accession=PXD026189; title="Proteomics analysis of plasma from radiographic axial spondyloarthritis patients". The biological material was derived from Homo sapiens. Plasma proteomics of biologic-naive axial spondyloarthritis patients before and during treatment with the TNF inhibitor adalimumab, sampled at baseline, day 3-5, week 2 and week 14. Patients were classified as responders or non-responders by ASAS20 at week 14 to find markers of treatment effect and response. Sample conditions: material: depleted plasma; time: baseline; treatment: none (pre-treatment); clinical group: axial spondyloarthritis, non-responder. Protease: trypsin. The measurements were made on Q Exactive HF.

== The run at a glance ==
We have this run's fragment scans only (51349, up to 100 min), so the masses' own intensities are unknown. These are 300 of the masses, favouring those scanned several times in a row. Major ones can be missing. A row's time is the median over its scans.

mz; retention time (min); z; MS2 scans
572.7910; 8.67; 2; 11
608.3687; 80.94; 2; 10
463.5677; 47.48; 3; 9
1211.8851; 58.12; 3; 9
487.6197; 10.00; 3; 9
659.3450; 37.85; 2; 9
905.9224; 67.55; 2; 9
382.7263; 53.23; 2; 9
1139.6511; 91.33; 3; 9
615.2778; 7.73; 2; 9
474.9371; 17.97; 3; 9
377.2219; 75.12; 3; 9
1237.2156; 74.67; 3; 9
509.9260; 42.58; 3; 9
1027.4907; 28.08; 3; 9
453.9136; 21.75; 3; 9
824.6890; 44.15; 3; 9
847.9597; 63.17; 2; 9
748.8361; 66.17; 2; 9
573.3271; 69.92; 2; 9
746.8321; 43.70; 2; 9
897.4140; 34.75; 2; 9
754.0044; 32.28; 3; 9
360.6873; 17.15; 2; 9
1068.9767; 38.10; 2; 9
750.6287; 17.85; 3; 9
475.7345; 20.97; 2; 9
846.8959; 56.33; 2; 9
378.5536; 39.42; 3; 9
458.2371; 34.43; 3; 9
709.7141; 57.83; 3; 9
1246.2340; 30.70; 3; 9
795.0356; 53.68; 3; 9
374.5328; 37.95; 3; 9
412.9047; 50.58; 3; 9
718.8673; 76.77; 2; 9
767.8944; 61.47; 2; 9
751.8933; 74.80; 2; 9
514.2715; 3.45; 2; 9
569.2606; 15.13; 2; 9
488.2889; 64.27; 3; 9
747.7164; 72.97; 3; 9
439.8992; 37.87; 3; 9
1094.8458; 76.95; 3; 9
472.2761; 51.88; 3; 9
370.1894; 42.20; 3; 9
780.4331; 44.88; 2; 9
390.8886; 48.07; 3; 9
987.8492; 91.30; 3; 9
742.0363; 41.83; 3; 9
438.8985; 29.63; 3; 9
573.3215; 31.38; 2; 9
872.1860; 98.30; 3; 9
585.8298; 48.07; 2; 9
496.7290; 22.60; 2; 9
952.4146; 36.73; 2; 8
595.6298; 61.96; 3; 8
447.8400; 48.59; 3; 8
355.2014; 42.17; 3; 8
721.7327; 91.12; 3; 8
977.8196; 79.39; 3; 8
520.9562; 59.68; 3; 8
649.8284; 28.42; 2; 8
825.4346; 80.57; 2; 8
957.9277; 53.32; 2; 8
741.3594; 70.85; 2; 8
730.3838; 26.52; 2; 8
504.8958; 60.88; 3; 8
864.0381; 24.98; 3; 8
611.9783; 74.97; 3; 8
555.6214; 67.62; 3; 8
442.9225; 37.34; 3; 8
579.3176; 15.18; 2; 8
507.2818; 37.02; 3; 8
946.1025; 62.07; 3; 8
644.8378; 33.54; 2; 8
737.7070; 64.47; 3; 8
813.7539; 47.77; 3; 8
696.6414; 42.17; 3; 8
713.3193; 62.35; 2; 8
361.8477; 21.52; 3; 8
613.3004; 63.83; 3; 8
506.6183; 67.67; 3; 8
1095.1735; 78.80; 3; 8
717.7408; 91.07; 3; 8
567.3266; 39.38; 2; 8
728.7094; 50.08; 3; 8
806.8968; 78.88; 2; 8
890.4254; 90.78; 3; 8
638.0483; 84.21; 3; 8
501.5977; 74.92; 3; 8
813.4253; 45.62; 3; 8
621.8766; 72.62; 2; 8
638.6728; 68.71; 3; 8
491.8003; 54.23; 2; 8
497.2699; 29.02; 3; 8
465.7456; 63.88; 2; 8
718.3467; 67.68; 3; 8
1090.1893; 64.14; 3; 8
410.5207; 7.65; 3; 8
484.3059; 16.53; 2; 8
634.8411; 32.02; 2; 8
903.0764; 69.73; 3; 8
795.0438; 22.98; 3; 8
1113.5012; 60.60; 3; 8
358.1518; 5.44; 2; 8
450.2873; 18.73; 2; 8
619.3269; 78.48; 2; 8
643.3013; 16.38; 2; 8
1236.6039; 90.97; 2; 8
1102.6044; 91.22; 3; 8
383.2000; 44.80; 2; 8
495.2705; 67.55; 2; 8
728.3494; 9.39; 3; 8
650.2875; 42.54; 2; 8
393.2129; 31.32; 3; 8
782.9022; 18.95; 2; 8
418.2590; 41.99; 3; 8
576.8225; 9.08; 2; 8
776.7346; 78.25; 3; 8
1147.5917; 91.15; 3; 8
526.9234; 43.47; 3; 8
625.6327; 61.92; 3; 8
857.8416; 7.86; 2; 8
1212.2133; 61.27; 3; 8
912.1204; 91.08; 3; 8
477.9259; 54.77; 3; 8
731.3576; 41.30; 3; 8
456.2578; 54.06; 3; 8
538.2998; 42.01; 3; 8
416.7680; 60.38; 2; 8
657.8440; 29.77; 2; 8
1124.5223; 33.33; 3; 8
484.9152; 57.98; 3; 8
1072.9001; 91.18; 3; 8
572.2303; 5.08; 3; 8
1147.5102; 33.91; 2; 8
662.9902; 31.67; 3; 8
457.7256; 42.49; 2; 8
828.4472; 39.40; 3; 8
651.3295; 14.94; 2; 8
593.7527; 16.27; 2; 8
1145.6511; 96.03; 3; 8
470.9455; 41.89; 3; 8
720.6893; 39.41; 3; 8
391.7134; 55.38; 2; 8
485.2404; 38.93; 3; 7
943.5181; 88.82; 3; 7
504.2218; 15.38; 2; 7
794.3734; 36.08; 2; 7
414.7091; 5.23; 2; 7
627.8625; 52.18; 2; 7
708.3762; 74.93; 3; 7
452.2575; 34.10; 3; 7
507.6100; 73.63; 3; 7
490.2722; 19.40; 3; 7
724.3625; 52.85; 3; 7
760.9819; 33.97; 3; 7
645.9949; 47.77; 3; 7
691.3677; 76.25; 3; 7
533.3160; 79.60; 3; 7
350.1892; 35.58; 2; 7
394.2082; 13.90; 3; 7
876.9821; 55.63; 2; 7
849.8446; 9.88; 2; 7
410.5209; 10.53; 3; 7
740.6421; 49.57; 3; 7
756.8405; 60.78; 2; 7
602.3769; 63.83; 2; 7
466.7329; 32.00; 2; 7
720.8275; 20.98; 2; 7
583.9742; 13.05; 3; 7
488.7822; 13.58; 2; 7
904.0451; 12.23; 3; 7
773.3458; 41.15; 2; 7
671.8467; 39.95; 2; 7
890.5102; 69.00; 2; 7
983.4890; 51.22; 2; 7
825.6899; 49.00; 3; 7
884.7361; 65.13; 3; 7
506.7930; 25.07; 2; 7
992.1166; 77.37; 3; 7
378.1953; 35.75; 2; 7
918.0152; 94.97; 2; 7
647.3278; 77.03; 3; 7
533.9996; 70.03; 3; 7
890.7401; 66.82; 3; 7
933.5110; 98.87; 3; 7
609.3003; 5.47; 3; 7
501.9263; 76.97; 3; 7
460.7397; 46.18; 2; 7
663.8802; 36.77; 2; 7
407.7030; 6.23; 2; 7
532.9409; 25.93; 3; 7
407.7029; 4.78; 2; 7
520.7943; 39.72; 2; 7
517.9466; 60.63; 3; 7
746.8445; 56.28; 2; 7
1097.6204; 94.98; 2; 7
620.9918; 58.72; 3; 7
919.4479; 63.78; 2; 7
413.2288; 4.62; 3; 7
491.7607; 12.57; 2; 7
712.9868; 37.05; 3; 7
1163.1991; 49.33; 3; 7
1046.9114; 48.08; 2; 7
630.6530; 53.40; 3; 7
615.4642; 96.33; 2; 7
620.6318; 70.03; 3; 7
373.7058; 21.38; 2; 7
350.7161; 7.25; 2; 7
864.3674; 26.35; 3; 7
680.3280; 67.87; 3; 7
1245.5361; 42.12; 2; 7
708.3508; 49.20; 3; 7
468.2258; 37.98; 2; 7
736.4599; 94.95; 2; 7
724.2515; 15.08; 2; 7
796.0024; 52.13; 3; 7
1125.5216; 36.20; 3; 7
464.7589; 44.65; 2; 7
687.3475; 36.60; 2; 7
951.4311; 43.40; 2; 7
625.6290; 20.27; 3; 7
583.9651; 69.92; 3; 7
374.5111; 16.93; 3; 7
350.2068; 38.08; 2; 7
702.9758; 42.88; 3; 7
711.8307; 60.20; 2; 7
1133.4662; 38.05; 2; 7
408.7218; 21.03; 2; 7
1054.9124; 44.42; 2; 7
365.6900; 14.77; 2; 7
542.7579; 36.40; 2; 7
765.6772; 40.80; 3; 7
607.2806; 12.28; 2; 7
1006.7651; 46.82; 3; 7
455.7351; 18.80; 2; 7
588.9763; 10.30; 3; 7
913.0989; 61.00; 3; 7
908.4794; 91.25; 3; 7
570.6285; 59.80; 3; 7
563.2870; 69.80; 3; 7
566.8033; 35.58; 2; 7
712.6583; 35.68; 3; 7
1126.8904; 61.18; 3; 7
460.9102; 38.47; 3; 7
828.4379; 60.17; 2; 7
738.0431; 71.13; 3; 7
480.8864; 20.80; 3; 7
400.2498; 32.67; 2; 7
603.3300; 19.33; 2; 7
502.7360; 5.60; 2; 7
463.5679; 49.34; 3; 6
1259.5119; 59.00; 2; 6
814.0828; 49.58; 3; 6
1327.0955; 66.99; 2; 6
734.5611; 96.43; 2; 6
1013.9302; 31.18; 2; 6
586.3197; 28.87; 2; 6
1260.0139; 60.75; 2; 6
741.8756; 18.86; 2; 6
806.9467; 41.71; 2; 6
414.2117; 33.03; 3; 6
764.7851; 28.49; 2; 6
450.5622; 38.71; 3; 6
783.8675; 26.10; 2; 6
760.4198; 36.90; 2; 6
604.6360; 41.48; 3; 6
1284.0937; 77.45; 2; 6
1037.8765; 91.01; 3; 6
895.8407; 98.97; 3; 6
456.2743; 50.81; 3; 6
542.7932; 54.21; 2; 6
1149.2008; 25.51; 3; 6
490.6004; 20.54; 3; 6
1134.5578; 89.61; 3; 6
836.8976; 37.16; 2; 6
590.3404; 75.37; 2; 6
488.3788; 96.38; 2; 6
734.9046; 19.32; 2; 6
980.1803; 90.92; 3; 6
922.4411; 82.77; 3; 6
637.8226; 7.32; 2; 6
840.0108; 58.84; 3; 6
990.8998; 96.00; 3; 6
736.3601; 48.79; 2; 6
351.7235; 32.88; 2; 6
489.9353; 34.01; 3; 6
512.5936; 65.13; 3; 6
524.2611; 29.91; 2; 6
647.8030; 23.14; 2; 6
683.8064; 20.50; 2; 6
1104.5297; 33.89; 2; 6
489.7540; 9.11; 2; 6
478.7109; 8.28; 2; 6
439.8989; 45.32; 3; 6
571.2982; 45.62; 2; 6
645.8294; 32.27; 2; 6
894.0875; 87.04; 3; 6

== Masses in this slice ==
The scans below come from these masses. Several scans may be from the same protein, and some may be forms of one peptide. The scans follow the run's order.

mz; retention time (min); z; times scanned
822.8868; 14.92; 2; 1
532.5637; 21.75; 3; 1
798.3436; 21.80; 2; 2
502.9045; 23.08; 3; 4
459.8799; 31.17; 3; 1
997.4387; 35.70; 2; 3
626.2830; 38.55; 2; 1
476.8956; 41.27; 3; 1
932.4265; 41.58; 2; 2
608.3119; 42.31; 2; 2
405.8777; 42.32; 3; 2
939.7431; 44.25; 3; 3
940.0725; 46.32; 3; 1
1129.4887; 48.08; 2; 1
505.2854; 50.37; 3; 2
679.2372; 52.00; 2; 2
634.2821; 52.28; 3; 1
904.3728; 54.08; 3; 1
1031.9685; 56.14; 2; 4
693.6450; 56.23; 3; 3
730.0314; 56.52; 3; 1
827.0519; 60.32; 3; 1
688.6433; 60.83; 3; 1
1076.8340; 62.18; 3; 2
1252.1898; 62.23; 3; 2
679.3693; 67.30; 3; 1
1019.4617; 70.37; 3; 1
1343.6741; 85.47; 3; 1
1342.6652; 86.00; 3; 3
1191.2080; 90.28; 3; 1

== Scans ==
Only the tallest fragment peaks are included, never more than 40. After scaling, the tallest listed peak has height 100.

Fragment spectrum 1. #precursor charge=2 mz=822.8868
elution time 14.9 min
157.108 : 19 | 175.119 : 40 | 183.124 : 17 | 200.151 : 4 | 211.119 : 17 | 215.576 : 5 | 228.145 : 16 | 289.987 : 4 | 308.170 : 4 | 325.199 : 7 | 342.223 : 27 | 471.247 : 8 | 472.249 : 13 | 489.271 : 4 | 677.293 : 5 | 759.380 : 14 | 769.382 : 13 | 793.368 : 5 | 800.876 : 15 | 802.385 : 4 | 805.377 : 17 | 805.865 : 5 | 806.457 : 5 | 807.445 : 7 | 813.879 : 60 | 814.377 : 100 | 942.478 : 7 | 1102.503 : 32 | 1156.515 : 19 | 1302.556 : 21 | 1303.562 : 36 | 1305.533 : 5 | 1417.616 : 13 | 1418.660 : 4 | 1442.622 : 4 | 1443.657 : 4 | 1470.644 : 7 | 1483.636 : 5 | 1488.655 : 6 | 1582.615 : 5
Candidate sequences:
* RAPW[+31.9898]C[+57.0215]HTTNSQVR: 0.90
What each peak is:
157.11  y1-H2O
175.12  y1
200.15  a2
211.12  b2-NH3
228.15  b2
308.17  b3-NH3
325.20  b3
472.25  y4-NH3
489.27  y4
677.29  b11-H2O++
813.88  precursor-H2O++
814.38  precursor-NH3++
942.48  y8
1102.50  y9
1156.52  b9
1302.56  y10-H2O
1303.56  y10-NH3
1417.62  y11
1470.64  b12
1488.66  y12

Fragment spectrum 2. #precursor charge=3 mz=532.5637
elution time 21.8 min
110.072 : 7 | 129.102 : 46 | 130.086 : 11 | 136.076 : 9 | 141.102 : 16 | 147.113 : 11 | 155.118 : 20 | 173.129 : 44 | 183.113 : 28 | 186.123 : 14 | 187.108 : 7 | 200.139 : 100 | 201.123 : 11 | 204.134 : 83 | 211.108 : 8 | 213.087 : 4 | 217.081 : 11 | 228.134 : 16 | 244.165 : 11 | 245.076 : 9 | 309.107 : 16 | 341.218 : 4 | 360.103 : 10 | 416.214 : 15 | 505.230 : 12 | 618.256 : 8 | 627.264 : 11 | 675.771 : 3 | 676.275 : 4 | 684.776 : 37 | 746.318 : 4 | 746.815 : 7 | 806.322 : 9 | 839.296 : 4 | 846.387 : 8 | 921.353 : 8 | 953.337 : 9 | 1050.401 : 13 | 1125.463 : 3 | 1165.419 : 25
Candidate sequences:
* NLDEN[+0.9840]YC[+57.0215]RNPDGK: 0.95
What each peak is:
129.10  y1-H2O
130.09  y1-NH3
136.08  immonium Y
147.11  y1
186.12  y2-H2O
187.11  y2-NH3
200.14  a2
204.13  y2
211.11  b2-NH3
213.09  internal-PD
217.08  internal-DE-CO
228.13  b2
245.08  internal-DE
360.10  internal-DEN[+0.9840]
416.21  y4
505.23  y8++
618.26  y10-H2O++
627.26  y10++
675.77  y11-H2O++
676.28  y11-H2O++ 13C
684.78  y11++
846.39  y7

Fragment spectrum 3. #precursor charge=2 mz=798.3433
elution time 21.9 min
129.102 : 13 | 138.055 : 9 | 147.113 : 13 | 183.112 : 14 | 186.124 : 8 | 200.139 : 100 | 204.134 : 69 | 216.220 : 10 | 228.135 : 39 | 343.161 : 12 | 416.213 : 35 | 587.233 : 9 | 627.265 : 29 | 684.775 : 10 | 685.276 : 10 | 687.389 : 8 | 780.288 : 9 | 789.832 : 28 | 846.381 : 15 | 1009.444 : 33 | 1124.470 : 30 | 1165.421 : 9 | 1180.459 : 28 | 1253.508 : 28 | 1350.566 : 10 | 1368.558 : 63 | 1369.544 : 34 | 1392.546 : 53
Same neutral mass as scan 2, at another charge and at about the same time. The peaks in common include scan 2's b2, y1, y2, y4, y7, y10++ and y11++.
Candidate sequences:
* NLDEN[+0.9840]YC[+57.0215]RNPDGK: 0.98
What each peak is:
129.10  y1-H2O
147.11  y1
186.12  y2-H2O
200.14  a2
204.13  y2
228.14  b2
343.16  b3
416.21  y4
587.23  b5
627.27  y10++
684.78  y11++
685.28  y11++ 13C
789.83  precursor-NH3++
846.38  y7
1009.44  y8
1124.47  y9
1180.46  b9
1253.51  y10
1368.56  y11
1392.55  b11

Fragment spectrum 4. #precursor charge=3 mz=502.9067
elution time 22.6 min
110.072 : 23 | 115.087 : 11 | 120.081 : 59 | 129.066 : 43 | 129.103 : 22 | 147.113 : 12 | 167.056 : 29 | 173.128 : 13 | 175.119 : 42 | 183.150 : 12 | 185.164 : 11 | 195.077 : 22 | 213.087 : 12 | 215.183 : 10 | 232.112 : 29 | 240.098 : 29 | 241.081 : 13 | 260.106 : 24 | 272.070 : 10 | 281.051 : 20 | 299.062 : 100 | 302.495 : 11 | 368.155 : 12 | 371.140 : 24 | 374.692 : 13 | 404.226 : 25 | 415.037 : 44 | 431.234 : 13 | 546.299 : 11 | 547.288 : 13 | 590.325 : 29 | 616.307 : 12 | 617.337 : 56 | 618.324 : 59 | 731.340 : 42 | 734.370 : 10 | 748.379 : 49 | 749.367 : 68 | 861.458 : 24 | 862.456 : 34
Candidate sequences:
* EQQC[+57.0215]VIMAEN[+0.9840]RK: 0.25
* EQQ[+0.9840]C[+57.0215]VIMAENRK: 0.10
These differ only in where the modification sits.
What each peak is (top candidate):
129.10  y1-H2O
147.11  y1
240.10  b2-H2O
241.08  b2-NH3
368.16  b3-H2O
547.29  y4
616.31  y10-H2O++
618.32  y5
749.37  y6
862.46  y7

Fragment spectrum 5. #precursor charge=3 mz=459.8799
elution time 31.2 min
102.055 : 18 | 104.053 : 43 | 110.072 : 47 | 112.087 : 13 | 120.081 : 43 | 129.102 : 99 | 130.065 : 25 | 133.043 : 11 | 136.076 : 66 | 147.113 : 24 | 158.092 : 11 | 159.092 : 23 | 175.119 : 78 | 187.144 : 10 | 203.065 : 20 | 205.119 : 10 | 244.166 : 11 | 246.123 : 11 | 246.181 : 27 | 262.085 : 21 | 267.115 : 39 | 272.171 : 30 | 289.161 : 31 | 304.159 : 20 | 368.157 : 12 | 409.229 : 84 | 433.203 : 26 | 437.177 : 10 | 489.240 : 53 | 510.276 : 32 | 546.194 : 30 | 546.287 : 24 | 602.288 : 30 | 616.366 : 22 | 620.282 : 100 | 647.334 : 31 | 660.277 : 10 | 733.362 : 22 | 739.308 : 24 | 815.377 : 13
Candidate sequences:
* EQQC[+57.0215]VIMAENR: 0.99
What each peak is:
102.06  a1
104.05  immonium M
112.09  immonium R-NH3
133.04  immonium C(cam)
158.09  y1-NH3
175.12  y1
289.16  y2
368.16  b3-H2O
489.24  y4
546.19  b4
620.28  y5
733.36  y6

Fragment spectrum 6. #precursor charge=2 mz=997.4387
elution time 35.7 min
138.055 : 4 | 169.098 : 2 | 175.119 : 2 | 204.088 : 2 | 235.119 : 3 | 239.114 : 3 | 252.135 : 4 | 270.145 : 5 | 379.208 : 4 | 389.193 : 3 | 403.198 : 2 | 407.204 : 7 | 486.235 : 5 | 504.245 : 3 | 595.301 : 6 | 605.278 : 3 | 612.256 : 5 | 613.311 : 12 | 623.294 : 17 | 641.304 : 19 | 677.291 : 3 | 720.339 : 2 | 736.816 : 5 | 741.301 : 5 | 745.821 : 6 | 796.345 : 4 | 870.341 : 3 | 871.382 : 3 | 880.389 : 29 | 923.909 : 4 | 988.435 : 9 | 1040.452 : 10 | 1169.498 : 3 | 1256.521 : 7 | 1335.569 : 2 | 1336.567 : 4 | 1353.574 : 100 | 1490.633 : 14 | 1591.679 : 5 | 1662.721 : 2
Candidate sequences:
* FSPATHPSEGLEENYC[+57.0215]R: 0.99
What each peak is:
169.10  internal-PA
175.12  y1
235.12  internal-HP
239.11  internal-TH
252.14  internal-PAT-H2O
270.15  internal-PAT
403.20  b4
407.20  internal-PATH
486.24  b5-H2O
504.25  b5
612.26  y4
613.31  a6
623.29  b6-H2O
641.30  b6
677.29  y11++
736.82  y12-H2O++
741.30  y5
745.82  y12++
796.35  y13++
870.34  y6
871.38  y15-H2O++
880.39  y15++
923.91  y16++
988.44  precursor-H2O++
1040.45  y8
1169.50  y9
1256.52  y10
1335.57  y11-H2O
1353.57  y11
1490.63  y12
1591.68  y13
1662.72  y14

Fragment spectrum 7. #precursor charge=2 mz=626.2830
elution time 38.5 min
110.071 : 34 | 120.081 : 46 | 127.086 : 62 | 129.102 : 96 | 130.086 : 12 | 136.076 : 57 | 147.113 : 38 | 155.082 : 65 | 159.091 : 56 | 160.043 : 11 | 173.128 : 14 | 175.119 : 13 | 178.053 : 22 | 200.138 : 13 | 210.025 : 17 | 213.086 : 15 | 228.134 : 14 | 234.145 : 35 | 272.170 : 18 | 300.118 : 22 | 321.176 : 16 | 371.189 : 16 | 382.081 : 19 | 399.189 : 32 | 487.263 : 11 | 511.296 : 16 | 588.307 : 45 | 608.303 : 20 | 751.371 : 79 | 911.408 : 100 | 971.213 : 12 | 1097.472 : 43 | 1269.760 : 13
Candidate sequences:
* GPWC[+57.0215]YTTNPR: 0.99
What each peak is:
127.09  a2
136.08  immonium Y
155.08  b2
159.09  immonium W
175.12  y1
272.17  y2
487.26  y4
588.31  y5
751.37  y6
911.41  y7
1097.47  y8

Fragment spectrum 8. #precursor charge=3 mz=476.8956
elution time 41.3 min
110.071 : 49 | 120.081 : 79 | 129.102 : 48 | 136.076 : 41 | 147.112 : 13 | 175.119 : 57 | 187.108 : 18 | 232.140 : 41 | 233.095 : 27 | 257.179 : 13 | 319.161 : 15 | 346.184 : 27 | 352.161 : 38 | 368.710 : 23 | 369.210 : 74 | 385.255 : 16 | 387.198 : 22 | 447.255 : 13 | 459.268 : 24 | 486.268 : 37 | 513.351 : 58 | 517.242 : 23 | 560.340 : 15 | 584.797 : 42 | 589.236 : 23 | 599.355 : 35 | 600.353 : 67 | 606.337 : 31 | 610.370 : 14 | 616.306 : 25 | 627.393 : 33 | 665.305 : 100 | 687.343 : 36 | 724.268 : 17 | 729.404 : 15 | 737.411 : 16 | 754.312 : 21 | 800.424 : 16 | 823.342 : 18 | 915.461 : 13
Candidate sequences:
* VC[+57.0215]N[+0.9840]RYEFLNGR: 0.90
What each peak is:
120.08  immonium F
136.08  immonium Y
175.12  y1
232.14  y2
346.18  y3
459.27  y4
606.34  y5
665.31  y10++
823.34  b6

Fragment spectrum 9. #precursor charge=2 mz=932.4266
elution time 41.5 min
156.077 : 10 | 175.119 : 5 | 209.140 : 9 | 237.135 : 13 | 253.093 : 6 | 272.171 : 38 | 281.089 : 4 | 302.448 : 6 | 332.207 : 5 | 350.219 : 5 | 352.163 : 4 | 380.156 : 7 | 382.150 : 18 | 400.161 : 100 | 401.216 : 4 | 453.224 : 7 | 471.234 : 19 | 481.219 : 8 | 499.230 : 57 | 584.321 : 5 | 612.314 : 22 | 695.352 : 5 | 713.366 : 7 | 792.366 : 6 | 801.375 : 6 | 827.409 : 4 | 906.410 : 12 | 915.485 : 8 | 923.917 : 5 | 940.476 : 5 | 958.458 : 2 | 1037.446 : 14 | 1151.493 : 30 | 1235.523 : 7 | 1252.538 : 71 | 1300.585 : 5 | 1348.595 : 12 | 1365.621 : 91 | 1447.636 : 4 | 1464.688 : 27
Candidate sequences:
* FDHVITNMNNNYEPR: 0.99
What each peak is:
175.12  y1
209.14  internal-HV-CO
237.14  internal-HV
253.09  internal-DH
272.17  y2
350.22  internal-HVI
352.16  internal-DHV
382.15  b3-H2O
400.16  b3
401.22  y3
471.23  a4
481.22  b4-H2O
499.23  b4
584.32  a5
612.31  b5
695.35  b6-H2O
713.37  b6
792.37  y6
801.38  y13++
827.41  b7
906.41  y7
923.92  precursor-NH3++
1037.45  y8
1151.49  y9
1235.52  y10-NH3
1252.54  y10
1300.59  b11
1348.60  y11-NH3
1365.62  y11
1464.69  y12

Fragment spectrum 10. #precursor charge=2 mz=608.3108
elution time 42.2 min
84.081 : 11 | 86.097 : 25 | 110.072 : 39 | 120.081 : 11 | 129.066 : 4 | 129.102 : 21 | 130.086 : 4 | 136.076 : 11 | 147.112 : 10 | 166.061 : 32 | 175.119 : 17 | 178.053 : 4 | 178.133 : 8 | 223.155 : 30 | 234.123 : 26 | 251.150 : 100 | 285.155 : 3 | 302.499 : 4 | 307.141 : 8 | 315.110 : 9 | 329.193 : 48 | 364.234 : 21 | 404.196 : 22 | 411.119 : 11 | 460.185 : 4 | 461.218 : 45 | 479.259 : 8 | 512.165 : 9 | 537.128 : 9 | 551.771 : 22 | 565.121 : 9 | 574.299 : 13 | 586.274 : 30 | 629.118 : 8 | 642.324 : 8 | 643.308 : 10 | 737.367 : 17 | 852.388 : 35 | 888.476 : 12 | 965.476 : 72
Candidate sequences:
* LHLDYIGPC[+57.0215]K: 0.99
What each peak is:
84.08  immonium K-NH3
86.10  immonium L/I
110.07  immonium H
129.10  y1-H2O
130.09  y1-NH3
136.08  immonium Y
147.11  y1
223.16  a2
251.15  b2
307.14  y2
315.11  internal-GPC[+57.0215]
364.23  b3
404.20  y3
461.22  y4
479.26  b4
551.77  y9++
574.30  y5
642.32  b5
737.37  y6
852.39  y7
965.48  y8

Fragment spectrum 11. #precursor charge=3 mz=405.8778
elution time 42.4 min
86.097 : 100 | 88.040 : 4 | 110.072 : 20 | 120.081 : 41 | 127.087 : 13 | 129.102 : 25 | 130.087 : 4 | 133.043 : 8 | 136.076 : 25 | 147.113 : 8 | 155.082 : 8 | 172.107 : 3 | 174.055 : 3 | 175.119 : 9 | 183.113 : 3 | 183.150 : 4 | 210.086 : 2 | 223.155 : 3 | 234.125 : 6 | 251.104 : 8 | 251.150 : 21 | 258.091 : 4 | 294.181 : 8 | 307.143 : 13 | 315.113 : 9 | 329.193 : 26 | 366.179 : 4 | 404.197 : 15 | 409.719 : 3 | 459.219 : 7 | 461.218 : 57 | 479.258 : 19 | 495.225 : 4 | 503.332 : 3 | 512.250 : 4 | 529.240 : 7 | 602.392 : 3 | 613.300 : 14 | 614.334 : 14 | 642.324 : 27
The same neutral mass as scan 10, at another charge and at about the same time. The peaks in common include that scan's b2, b4, b5, y1, y2, y3 and y4.
Candidate sequences:
* LHLDYIGPC[+57.0215]K: 0.99
What each peak is:
86.10  immonium L/I
88.04  immonium D
110.07  immonium H
127.09  internal-GP-CO
129.10  y1-H2O
130.09  y1-NH3
133.04  immonium C(cam)
136.08  immonium Y
147.11  y1
155.08  internal-GP
223.16  a2
251.15  b2
258.09  internal-PC[+57.0215]
307.14  y2
315.11  internal-GPC[+57.0215]
366.18  internal-HLD
404.20  y3
461.22  y4
479.26  b4
529.24  internal-HLDY
614.33  a5
642.32  b5

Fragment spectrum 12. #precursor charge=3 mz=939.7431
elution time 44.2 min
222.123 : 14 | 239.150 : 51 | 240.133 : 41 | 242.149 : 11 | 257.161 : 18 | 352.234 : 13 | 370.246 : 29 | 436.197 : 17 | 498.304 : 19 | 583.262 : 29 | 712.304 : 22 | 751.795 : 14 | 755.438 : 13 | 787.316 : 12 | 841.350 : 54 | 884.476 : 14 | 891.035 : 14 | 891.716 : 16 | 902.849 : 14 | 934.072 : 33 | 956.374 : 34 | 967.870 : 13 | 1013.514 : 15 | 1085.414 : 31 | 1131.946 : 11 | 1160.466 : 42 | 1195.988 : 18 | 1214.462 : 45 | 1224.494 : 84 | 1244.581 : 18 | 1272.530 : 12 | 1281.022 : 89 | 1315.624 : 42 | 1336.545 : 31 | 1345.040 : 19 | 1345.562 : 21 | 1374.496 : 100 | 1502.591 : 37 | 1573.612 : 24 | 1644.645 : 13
Candidate sequences:
* KQLGAGSIEEC[+57.0215]AAKC[+57.0215]EEDEEFTC[+57.0215]R: 0.99
What each peak is:
239.15  b2-H2O
240.13  b2-NH3
242.15  internal-QL
257.16  b2
352.23  b3-H2O
370.25  b3
436.20  y3
498.30  b5
583.26  y4
712.30  y5
751.80  y11++
755.44  b8
787.32  y12++
841.35  y6
884.48  b9
902.85  y14++
934.07  precursor-NH3+++
956.37  y7
1013.51  b10
1085.41  y8
1131.95  y18++
1160.47  y19++
1195.99  y20++
1214.46  y9
1224.49  y21++
1244.58  b12
1272.53  y22-NH3++
1281.02  y22++
1315.62  b13
1336.55  y23-NH3++
1345.04  y23++
1374.50  y10
1502.59  y11
1573.61  y12
1644.65  y13

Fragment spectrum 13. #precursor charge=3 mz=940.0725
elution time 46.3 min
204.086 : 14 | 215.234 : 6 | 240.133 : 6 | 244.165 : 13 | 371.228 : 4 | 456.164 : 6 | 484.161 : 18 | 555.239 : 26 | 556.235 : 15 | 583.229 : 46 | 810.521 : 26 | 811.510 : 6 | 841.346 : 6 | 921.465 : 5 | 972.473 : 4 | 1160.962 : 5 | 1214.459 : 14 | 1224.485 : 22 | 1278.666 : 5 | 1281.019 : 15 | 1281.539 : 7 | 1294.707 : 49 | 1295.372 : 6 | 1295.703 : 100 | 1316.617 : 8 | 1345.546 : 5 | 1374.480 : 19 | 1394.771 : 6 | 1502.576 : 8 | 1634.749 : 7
Compared with scan 12, the neutral mass is about 0.99 Da heavier. Shared peaks include scan 12's y6, y9, y10, y11, y21++ and y22++. Moved by the same mass, divided by the ion's charge: scan 12's b3 to 371.23, b13 to 1316.62, y23++ to 1345.55.
Candidate sequences:
* KQ[+0.9840]LGAGSIEEC[+57.0215]AAKC[+57.0215]EEDEEFTC[+57.0215]R: 0.70
* KQLGAGSIEEC[+57.0215]AAKC[+57.0215]EEDEEFTC[+57.0215]R at M+1: 0.15
Deamidation and a 13C precursor both add about 1 Da.
What each peak is (top candidate):
240.13  b2-H2O
371.23  b3
841.35  y6
1214.46  y9
1224.49  y21++
1281.02  y22++
1316.62  b13
1345.55  y23++
1374.48  y10
1502.58  y11

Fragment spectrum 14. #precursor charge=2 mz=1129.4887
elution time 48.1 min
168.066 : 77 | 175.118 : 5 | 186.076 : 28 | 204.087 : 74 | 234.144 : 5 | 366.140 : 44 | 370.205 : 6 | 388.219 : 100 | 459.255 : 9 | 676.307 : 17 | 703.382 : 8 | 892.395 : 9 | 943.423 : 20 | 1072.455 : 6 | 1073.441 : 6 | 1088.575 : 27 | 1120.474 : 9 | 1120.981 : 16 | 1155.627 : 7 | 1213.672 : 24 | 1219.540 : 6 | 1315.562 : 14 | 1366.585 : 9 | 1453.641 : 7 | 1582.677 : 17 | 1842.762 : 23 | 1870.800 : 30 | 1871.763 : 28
Candidate sequences:
* INHC[+57.0215]RFDEFFSEGC[+57.0215]APGSK: 0.99
What each peak is:
234.14  y2
370.21  y4-H2O
388.22  y4
459.26  y5
676.31  y7
892.40  y9
943.42  b7
1072.46  b8
1120.47  precursor-H2O++
1120.98  precursor-NH3++
1219.54  b9
1315.56  y12
1366.59  b10
1453.64  b11
1582.68  b12
1842.76  a15
1870.80  b15

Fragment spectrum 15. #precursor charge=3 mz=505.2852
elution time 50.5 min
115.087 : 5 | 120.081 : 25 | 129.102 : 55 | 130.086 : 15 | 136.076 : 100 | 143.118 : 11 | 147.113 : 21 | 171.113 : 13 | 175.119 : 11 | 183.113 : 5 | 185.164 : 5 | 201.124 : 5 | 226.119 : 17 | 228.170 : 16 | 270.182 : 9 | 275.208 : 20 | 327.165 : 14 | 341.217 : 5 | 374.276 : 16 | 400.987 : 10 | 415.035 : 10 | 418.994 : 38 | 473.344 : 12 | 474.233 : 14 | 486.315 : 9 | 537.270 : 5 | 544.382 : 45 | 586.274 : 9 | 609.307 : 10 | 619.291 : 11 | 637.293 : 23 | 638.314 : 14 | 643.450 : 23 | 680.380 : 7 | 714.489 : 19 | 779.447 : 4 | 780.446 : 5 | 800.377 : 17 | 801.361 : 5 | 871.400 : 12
Candidate sequences:
* PQTFYYAVAVVKK: 0.99
What each peak is:
120.08  immonium F
129.10  y1-H2O
130.09  y1-NH3
136.08  immonium Y
143.12  internal-AV-CO
147.11  y1
171.11  internal-AV
226.12  b2
228.17  internal-VK
270.18  internal-VAV
275.21  y2
327.17  b3
341.22  internal-AVAV
374.28  y3
473.34  y4
474.23  b4
544.38  y5
609.31  a5
619.29  b5-H2O
637.29  b5
643.45  y6
714.49  y7
871.40  b7

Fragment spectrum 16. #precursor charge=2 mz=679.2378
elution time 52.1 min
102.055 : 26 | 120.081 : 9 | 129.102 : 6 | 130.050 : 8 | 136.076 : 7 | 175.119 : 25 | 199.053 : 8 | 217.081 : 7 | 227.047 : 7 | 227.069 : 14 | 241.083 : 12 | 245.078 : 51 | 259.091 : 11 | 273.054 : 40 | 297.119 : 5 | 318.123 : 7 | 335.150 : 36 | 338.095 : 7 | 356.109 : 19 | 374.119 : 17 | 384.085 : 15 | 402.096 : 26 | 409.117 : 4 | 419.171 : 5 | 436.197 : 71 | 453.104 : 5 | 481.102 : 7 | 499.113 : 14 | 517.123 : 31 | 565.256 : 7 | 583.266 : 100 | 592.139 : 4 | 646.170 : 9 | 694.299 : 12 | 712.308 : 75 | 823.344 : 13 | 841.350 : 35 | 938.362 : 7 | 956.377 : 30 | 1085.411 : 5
Against scan 12, the neutral mass is about 1459.75 Da lighter. Shared peaks include scan 12's y3, y4, y5, y6, y7 and y8.
Candidate sequences:
* C[+39.9949]EEDEEFTC[+57.0215]R: 0.75
What each peak is:
102.06  immonium E
120.08  immonium F
175.12  y1
217.08  internal-ED-CO
241.08  internal-EE-H2O
245.08  internal-ED
259.09  internal-EE
273.05  b2
318.12  y2-NH3
335.15  y2
356.11  internal-EED-H2O
374.12  internal-EED
384.09  b3-H2O
402.10  b3
419.17  y3-NH3
436.20  y3
499.11  b4-H2O
517.12  b4
565.26  y4-H2O
583.27  y4
646.17  b5
694.30  y5-H2O
712.31  y5
823.34  y6-H2O
841.35  y6
938.36  y7-H2O
956.38  y7
1085.41  y8

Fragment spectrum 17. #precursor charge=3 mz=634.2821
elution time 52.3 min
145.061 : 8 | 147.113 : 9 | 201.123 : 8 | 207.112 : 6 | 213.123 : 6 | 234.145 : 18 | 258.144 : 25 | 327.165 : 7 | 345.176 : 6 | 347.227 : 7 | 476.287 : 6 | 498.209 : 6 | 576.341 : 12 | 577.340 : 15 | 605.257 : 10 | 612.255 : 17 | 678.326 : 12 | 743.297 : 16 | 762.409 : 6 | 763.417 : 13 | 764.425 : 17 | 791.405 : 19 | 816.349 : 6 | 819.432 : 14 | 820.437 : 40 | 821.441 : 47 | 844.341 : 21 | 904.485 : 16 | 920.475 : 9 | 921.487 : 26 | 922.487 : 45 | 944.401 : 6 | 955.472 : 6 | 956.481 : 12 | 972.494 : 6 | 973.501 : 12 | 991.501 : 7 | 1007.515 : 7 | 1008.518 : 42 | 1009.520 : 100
Candidate sequences:
* TPENYPNAGLTMNYC[+57.0215]R: 0.90
What each peak is:
498.21  y3
605.26  b5
612.26  y4
743.30  y5
816.35  b7
844.34  y6
944.40  b9

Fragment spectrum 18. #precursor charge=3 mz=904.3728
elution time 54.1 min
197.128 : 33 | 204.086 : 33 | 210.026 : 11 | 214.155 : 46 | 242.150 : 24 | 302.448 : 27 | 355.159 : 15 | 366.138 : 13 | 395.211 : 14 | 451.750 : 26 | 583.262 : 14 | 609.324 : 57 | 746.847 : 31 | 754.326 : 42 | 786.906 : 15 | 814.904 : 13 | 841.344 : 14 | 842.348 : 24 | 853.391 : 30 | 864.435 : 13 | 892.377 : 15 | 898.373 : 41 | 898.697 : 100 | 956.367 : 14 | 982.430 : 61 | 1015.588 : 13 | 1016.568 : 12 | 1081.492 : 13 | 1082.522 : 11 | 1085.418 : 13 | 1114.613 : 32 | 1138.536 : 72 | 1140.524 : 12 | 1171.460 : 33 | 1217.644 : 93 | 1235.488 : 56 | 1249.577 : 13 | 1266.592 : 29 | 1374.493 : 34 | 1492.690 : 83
Candidate sequences:
* QLGAGSIEEC[+57.0215]AAKC[+57.0215]EEDEEFTC[+57.0215]R + a sodium ion in place of a proton (+21.982 Da) (site open): 0.40
What each peak is:
214.16  a2
242.15  b2
583.26  y4
609.32  b7-H2O
841.34  y6
898.37  precursor-H2O+++
898.70  precursor-NH3+++
956.37  y7
1085.42  y8
1171.46  y19++
1235.49  y21++
1374.49  y10

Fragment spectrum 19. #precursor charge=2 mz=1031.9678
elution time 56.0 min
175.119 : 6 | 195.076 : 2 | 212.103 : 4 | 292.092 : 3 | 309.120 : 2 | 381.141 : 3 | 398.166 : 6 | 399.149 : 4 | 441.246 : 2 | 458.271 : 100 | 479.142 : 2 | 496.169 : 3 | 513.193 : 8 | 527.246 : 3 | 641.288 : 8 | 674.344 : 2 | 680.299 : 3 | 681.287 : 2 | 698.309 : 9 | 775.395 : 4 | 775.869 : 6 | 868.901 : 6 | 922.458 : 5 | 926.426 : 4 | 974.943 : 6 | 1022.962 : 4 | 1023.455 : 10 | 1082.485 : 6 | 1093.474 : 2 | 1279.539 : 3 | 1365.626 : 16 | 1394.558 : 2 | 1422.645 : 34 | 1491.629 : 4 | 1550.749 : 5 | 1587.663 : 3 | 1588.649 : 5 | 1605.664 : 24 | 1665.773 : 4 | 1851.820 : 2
Candidate sequences:
* NPDADKGPWC[+57.0215]FTTDPSVR: 0.99
What each peak is:
175.12  y1
195.08  b2-NH3
212.10  b2
309.12  b3-H2O
381.14  b4-NH3
398.17  b4
399.15  internal-PDAD
441.25  y4-NH3
458.27  y4
496.17  b5-NH3
513.19  b5
527.25  internal-PDADK
641.29  b6
674.34  y6
680.30  b7-H2O
681.29  b7-NH3
698.31  b7
775.40  y7
775.87  y13++
868.90  y15++
922.46  y8
926.43  y16++
974.94  y17++
1022.96  precursor-H2O++
1023.46  precursor-NH3++
1082.49  y9
1365.63  y11
1422.65  y12
1550.75  y13
1587.66  b14-H2O
1588.65  b14-NH3
1605.66  b14
1665.77  y14
1851.82  y16

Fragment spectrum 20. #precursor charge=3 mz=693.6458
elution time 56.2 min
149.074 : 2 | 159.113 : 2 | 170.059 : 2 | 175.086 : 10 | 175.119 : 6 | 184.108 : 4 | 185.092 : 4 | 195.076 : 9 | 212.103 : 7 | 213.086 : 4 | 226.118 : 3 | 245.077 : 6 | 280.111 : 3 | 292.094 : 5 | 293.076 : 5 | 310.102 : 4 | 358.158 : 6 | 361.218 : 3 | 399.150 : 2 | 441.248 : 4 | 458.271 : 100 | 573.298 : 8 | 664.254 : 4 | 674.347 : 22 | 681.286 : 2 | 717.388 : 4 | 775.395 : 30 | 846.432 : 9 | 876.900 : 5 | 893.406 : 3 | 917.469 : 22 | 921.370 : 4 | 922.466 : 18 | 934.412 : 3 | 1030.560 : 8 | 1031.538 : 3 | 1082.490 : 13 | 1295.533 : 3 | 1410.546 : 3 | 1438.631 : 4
Against scan 19, this peptide measures about 15.99 Da heavier. The peaks in common include that scan's b2, y1, y4, y6, y7, y8 and y9. Moved by the same mass, divided by the ion's charge: scan 19's y12 to 1438.63, y15++ to 876.90, y16++ to 934.41.
Candidate sequences:
* NPDADKGPW[+15.9949]C[+57.0215]FTTDPSVR: 0.70
* NPDADKGP[+15.9949]WC[+57.0215]FTTDPSVR: 0.05
These differ only in where the modification sits.
What each peak is (top candidate):
175.12  y1
184.11  a2
185.09  internal-PS
195.08  b2-NH3
212.10  b2
213.09  internal-PD
310.10  b3-NH3
361.22  y3
399.15  internal-PDAD
441.25  y4-NH3
458.27  y4
573.30  y5
674.35  y6
681.29  b7-NH3
775.40  y7
876.90  y15++
922.47  y8
934.41  y16++
1082.49  y9
1438.63  y12

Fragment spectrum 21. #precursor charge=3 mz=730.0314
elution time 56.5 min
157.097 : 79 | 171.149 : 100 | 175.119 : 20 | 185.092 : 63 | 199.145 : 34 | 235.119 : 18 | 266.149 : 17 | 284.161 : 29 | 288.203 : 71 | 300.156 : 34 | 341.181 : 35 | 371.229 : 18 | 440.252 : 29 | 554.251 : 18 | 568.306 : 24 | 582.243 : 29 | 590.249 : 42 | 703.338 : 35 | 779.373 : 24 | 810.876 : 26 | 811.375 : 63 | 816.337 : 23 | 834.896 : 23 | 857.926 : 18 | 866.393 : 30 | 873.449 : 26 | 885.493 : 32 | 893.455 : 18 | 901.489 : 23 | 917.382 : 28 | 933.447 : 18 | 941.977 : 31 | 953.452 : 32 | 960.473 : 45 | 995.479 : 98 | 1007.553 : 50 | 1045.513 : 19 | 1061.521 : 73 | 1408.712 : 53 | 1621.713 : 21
Candidate sequences:
* VVGGC[+57.0215]VAHPHSWPW[+15.9949]QVSLR: 0.15
* VVGGC[+57.0215]VAHPHSW[+15.9949]PWQVSLR: 0.15
These differ only in where the modification sits.
What each peak is (top candidate):
171.15  a2
175.12  y1
199.15  b2
288.20  y2
901.49  y7
995.48  y17++
1408.71  y11

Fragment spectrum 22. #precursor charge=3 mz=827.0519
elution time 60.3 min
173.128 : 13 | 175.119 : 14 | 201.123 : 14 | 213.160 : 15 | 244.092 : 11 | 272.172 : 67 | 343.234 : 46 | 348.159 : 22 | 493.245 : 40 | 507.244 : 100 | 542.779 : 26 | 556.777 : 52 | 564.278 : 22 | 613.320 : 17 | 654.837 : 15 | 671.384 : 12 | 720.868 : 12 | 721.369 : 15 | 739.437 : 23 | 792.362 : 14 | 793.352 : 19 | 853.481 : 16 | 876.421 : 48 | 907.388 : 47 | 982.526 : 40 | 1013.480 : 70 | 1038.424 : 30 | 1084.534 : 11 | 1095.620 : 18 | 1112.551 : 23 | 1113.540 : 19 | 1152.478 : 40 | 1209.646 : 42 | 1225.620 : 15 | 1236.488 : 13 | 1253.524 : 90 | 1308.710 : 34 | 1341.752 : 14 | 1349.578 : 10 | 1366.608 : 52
Candidate sequences:
* DQTIRFDHVITNMNNN[+0.9840]YEPR at M+1: 0.90
What each peak is:
175.12  y1
213.16  internal-VI
244.09  b2
272.17  y2
507.24  b8++
556.78  b9++
564.28  y4
613.32  b10++
654.84  b11-H2O++
720.87  b12++
721.37  b12++ 13C
793.35  y6
876.42  b7
907.39  y7
1013.48  b8
1038.42  y8
1112.55  b9
1152.48  y9
1236.49  y10-NH3
1253.52  y10
1349.58  y11-NH3
1366.61  y11

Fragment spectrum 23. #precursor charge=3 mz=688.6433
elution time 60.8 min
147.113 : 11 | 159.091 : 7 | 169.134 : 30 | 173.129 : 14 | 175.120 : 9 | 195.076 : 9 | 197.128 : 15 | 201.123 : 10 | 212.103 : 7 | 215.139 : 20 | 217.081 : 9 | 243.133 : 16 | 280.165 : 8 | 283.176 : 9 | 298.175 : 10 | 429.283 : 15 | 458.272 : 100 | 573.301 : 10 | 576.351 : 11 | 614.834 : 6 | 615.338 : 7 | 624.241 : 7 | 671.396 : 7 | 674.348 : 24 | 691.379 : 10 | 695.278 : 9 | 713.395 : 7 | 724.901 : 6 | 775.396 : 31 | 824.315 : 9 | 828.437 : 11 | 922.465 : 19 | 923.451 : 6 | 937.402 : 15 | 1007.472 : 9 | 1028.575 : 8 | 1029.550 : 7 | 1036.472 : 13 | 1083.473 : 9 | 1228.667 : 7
Candidate sequences:
* NPDADKGPWC[+57.0215]FTTDPSVR at M+1: 0.20
* N[+0.9840]PDADKGPWC[+57.0215]FTTDPSVR: 0.10
Deamidation and a 13C precursor both add about 1 Da.
What each peak is (top candidate):
159.09  immonium W
175.12  y1
195.08  b2-NH3
212.10  b2
283.18  internal-KGP
458.27  y4
573.30  y5
674.35  y6
775.40  y7
922.47  y8

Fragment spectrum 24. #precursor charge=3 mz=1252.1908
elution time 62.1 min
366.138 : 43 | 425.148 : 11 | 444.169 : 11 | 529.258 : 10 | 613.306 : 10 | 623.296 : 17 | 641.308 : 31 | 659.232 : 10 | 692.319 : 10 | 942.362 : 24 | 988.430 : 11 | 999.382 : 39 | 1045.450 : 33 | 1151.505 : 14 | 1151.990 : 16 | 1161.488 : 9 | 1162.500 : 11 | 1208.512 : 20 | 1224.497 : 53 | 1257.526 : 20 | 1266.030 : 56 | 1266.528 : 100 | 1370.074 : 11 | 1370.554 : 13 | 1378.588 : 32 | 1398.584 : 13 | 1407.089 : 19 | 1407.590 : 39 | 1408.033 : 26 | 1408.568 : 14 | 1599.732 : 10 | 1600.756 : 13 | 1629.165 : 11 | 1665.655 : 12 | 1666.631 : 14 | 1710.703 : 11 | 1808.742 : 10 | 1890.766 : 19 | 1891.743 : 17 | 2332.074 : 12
Candidate sequences:
* FSPATHPSEGLEENYC[+57.0215]RNPDNDPQGPWC[+57.0215]YTTD: 0.90
What each peak is:
425.15  internal-C[+57.0215]YT
444.17  internal-PWC[+57.0215]
613.31  a6
623.30  b6-H2O
641.31  b6
659.23  y5
942.36  y7
988.43  b17++
999.38  y8
1045.45  b18++
1151.51  b20++
1208.51  b21++
1224.50  y10
1257.53  b22-NH3++
1266.03  b22++
1266.53  b22++ 13C
1370.07  b24-NH3++
1378.59  b24++
1398.58  b25-NH3++
1407.09  b25++
1407.59  b25++ 13C
1665.66  y14

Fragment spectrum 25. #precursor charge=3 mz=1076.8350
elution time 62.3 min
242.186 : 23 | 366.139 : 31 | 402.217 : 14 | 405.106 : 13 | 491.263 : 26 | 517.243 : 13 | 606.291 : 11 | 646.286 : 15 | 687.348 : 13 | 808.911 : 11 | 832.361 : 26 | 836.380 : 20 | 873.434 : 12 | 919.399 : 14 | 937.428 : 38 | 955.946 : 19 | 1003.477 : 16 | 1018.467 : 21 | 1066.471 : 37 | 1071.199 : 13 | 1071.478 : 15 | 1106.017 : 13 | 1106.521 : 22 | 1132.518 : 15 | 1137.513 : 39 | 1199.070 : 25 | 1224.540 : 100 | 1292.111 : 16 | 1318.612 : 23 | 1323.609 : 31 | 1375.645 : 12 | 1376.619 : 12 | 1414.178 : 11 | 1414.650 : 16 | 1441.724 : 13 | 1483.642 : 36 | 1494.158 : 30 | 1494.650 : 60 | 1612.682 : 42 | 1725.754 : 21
Candidate sequences:
* LKC[+57.0215]DEWSVNSVGKIEC[+57.0215]VSAETTEDC[+57.0215]IAK: 0.99
What each peak is:
242.19  b2
402.22  b3
405.11  internal-C[+57.0215]DE
491.26  y4
517.24  b4
606.29  y5
646.29  b5
808.91  b14++
832.36  b6
836.38  y7
873.43  b15++
919.40  b7
937.43  y8
955.95  y17++
1018.47  b8
1066.47  y9
1106.02  y20++
1106.52  y20++ 13C
1132.52  b9
1137.51  y10
1199.07  y22++
1224.54  y11
1292.11  y23++
1318.61  b11
1323.61  y12
1483.64  y13
1494.16  y26++
1494.65  y26++ 13C
1612.68  y14
1725.75  y15

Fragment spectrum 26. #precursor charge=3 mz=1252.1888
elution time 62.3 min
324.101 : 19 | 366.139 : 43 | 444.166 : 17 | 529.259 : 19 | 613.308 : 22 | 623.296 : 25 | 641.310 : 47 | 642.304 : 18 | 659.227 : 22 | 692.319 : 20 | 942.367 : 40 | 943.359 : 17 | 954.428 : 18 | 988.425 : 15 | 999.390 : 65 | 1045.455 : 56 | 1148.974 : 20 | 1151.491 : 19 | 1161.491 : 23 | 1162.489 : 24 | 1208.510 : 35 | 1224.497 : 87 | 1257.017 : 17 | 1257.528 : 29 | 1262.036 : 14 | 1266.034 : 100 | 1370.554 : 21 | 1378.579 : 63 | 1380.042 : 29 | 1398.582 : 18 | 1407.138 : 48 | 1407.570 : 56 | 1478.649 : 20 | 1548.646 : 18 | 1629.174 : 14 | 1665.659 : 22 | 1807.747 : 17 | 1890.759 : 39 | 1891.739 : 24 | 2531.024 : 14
Same precursor as scan 24 and at about the same time. Recurring here: that scan's b21++, b22++, b24++, y5, y7, y8, y10 and y14.
Candidate sequences:
* FSPATHPSEGLEENYC[+57.0215]RNPDNDPQGPWC[+57.0215]YTTD: 0.90
What each peak is:
324.10  internal-YC[+57.0215]
444.17  internal-PWC[+57.0215]
613.31  a6
623.30  b6-H2O
641.31  b6
659.23  y5
942.37  y7
954.43  b9
988.43  b17++
999.39  y8
1045.46  b18++
1151.49  b20++
1208.51  b21++
1224.50  y10
1257.02  b22-H2O++
1257.53  b22-NH3++
1266.03  b22++
1378.58  b24++
1398.58  b25-NH3++
1478.65  b14-H2O
1548.65  b27++
1665.66  y14
2531.02  b22

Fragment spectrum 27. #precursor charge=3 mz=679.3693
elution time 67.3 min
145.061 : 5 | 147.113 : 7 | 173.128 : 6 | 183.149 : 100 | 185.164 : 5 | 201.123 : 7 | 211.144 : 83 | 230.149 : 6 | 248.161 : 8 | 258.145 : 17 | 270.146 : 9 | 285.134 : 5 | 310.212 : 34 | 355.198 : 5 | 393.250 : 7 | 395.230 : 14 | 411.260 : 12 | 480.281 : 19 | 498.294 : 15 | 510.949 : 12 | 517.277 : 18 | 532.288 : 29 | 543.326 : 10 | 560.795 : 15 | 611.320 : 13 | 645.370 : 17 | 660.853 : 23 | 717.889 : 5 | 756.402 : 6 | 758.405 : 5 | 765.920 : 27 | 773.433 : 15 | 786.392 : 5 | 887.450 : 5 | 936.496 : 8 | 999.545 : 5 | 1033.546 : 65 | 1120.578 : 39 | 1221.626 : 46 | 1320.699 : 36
Candidate sequences: unknown

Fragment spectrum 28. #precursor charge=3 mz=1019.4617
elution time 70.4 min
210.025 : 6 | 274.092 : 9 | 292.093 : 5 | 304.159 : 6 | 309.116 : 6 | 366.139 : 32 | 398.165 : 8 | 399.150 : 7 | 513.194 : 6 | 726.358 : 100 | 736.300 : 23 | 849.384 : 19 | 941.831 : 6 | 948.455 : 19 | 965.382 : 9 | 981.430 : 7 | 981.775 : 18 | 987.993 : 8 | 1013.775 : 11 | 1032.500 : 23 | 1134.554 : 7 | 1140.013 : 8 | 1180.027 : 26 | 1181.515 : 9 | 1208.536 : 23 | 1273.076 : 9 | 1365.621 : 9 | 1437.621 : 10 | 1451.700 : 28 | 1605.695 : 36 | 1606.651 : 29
Relative to scan 19, the neutral mass is about 993.44 Da heavier. The peaks in common include scan 19's b4 and b5. Shifted by that mass, divided by the ion's charge: scan 19's y4 to 1451.70 (y11 here), y15++ to 1365.62 (y22++ here).
Candidate sequences:
* NPDADKGPWC[+57.0215]FTTDPSVRWEYC[+57.0215]NLK: 0.90
What each peak is:
309.12  b3-H2O
398.17  b4
399.15  internal-PDAD
513.19  b5
726.36  y11++
981.43  b9
1013.78  precursor-NH3+++
1180.03  y18++
1208.54  y19++
1365.62  y22++
1451.70  y11

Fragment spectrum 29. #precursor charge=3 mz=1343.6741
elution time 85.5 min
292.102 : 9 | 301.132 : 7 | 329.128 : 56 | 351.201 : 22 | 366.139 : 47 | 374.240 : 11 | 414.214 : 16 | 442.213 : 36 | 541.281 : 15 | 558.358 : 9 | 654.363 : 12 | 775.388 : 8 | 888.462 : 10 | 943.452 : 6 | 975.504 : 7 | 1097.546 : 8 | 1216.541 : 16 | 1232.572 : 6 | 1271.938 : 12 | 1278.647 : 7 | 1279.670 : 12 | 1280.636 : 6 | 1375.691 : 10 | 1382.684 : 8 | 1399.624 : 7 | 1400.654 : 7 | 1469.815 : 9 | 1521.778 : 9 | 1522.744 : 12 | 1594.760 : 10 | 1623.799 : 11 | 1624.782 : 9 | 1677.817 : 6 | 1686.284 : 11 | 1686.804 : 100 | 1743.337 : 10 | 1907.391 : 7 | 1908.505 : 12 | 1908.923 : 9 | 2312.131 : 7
Candidate sequences: not identified

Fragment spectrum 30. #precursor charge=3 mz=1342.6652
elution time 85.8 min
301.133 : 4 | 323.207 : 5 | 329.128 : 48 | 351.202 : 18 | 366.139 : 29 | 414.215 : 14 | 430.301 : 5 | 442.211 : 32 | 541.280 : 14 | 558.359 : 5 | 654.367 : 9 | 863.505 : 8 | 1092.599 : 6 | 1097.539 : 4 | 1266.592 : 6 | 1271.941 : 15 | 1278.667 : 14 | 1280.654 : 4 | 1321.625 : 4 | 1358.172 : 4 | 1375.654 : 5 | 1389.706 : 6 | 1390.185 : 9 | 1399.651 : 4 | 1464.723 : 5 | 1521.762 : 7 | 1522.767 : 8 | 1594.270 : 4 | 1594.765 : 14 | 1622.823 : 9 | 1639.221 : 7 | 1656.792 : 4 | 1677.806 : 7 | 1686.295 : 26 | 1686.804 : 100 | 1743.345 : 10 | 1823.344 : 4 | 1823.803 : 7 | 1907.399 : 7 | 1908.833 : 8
Candidate sequences:
* VIPAC[+57.0215]LPSPN[+0.9840]YVVADRTEC[+57.0215]FITGWGETQGTFGAGLLK: 0.60
What each peak is:
329.13  internal-PAC[+57.0215]
430.30  y4
442.21  internal-IPAC[+57.0215]
541.28  b5
558.36  y6
654.37  b6
863.51  y9
1092.60  y11
1271.94  y35+++
1278.67  y13
1464.72  y14
1521.76  y15
1522.77  y15 13C
1594.77  y29++
1622.82  y16
1677.81  y31-H2O++
1686.80  y31++
1743.35  y32++
1823.34  y33++
1907.40  y35++

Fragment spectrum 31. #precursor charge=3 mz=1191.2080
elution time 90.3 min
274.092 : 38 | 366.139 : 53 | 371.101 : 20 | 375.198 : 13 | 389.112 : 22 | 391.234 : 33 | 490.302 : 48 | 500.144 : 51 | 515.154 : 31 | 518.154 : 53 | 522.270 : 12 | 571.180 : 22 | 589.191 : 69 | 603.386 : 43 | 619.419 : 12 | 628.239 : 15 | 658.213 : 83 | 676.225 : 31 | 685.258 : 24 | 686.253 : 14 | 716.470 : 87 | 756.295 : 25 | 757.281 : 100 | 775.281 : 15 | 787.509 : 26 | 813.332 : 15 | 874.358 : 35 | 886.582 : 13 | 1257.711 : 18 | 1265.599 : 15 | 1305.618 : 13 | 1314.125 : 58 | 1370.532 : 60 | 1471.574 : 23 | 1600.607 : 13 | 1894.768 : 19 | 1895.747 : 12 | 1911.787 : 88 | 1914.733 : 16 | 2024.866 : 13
Candidate sequences:
* C[+39.9949]SGTEASVVAPPPVVLLPDVETPSEEDC[+57.0215]MFGNGK: 0.35
What each peak is:
371.10  b4-H2O
375.20  y4
389.11  b4
391.23  internal-PPPV
490.30  internal-PPPVV
500.14  b5-H2O
518.15  b5
522.27  y5
571.18  b6-H2O
589.19  b6
603.39  internal-PPPVVL
619.42  internal-PPVVLL
628.24  y11-H2O++
658.21  b7-H2O
676.23  b7
757.28  b8-H2O
775.28  b8
813.33  y7
874.36  b9
1265.60  y23++
1305.62  y24-NH3++
1314.13  y24++
1370.53  y12
1471.57  y13
1600.61  y14
1894.77  y17-NH3
1911.79  y17
2024.87  y18

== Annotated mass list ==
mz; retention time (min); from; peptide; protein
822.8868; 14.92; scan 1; RAPW[+31.9898]C[+57.0215]HTTNSQVR; PLG
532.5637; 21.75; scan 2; NLDEN[+0.9840]YC[+57.0215]RNPDGK; PLG
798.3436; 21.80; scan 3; NLDEN[+0.9840]YC[+57.0215]RNPDGK; PLG
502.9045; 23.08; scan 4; EQQC[+57.0215]VIMAEN[+0.9840]RK (only a guess); PLG (or a close relative), if the peptide is right
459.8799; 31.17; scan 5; EQQC[+57.0215]VIMAENR; PLG (or a close relative)
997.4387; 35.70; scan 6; FSPATHPSEGLEENYC[+57.0215]R; PLG
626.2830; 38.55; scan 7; GPWC[+57.0215]YTTNPR; PLG
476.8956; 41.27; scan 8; VC[+57.0215]N[+0.9840]RYEFLNGR; PLG
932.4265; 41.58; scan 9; FDHVITNMNNNYEPR; C1QB
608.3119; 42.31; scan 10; LHLDYIGPC[+57.0215]K; SPARC
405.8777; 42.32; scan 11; LHLDYIGPC[+57.0215]K; SPARC
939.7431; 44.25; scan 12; KQLGAGSIEEC[+57.0215]AAKC[+57.0215]EEDEEFTC[+57.0215]R; PLG
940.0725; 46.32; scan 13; KQ[+0.9840]LGAGSIEEC[+57.0215]AAKC[+57.0215]EEDEEFTC[+57.0215]R (uncertain); PLG
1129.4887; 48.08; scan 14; INHC[+57.0215]RFDEFFSEGC[+57.0215]APGSK; TF
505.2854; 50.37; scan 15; PQTFYYAVAVVKK; TF
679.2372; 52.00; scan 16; C[+39.9949]EEDEEFTC[+57.0215]R (uncertain); PLG, if the peptide is right
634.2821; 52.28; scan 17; TPENYPNAGLTMNYC[+57.0215]R; PLG
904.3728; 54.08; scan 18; QLGAGSIEEC[+57.0215]AAKC[+57.0215]EEDEEFTC[+57.0215]R and a sodium ion in place of a proton (+21.982 Da), position not fixed by the fragments (only a guess); PLG, if the peptide is right
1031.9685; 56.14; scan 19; NPDADKGPWC[+57.0215]FTTDPSVR; PLG
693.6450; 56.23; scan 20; NPDADKGPW[+15.9949]C[+57.0215]FTTDPSVR (uncertain); PLG, if the peptide is right
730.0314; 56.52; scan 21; VVGGC[+57.0215]VAHPHSWPW[+15.9949]QVSLR (only a guess); PLG, if the peptide is right
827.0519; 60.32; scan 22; DQTIRFDHVITNMNNN[+0.9840]YEPR at M+1; C1QB
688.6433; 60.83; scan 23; NPDADKGPWC[+57.0215]FTTDPSVR at M+1 (only a guess); PLG, if the peptide is right
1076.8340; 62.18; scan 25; LKC[+57.0215]DEWSVNSVGKIEC[+57.0215]VSAETTEDC[+57.0215]IAK; TF
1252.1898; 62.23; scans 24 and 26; FSPATHPSEGLEENYC[+57.0215]RNPDNDPQGPWC[+57.0215]YTTD; PLG
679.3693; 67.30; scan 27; not assigned; -
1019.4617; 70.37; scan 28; NPDADKGPWC[+57.0215]FTTDPSVRWEYC[+57.0215]NLK; PLG
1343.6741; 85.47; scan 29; not assigned; -
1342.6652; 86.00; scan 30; VIPAC[+57.0215]LPSPN[+0.9840]YVVADRTEC[+57.0215]FITGWGETQGTFGAGLLK (uncertain); PLG, if the peptide is right
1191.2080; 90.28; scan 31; C[+39.9949]SGTEASVVAPPPVVLLPDVETPSEEDC[+57.0215]MFGNGK (only a guess); PLG, if the peptide is right

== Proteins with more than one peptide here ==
- Scans 1, 2, 3, 5, 6, 7, 8, 12, 13, 17, 19, 24, 26 and 28: 11 peptides of Plasminogen (PLG, P00747). These scans cover residues 39-62, 70-80, 137-168, 318-343, 412-452, 540-549 and 728-738 of its 810 residues. 1 of the peptides could also come from a close relative. Scans 4, 16, 18, 20, 21, 23, 30 and 31 may belong here too.
- Scans 9 and 22: 2 peptides of Complement C1q subcomponent subunit B (C1QB, P02746). These scans cover residues 137-156 of its 253 residues.
- Scans 14, 15 and 25: 3 peptides of Serotransferrin (TF, P02787). These scans cover residues 110-122, 372-399 and 490-508 of its 698 residues.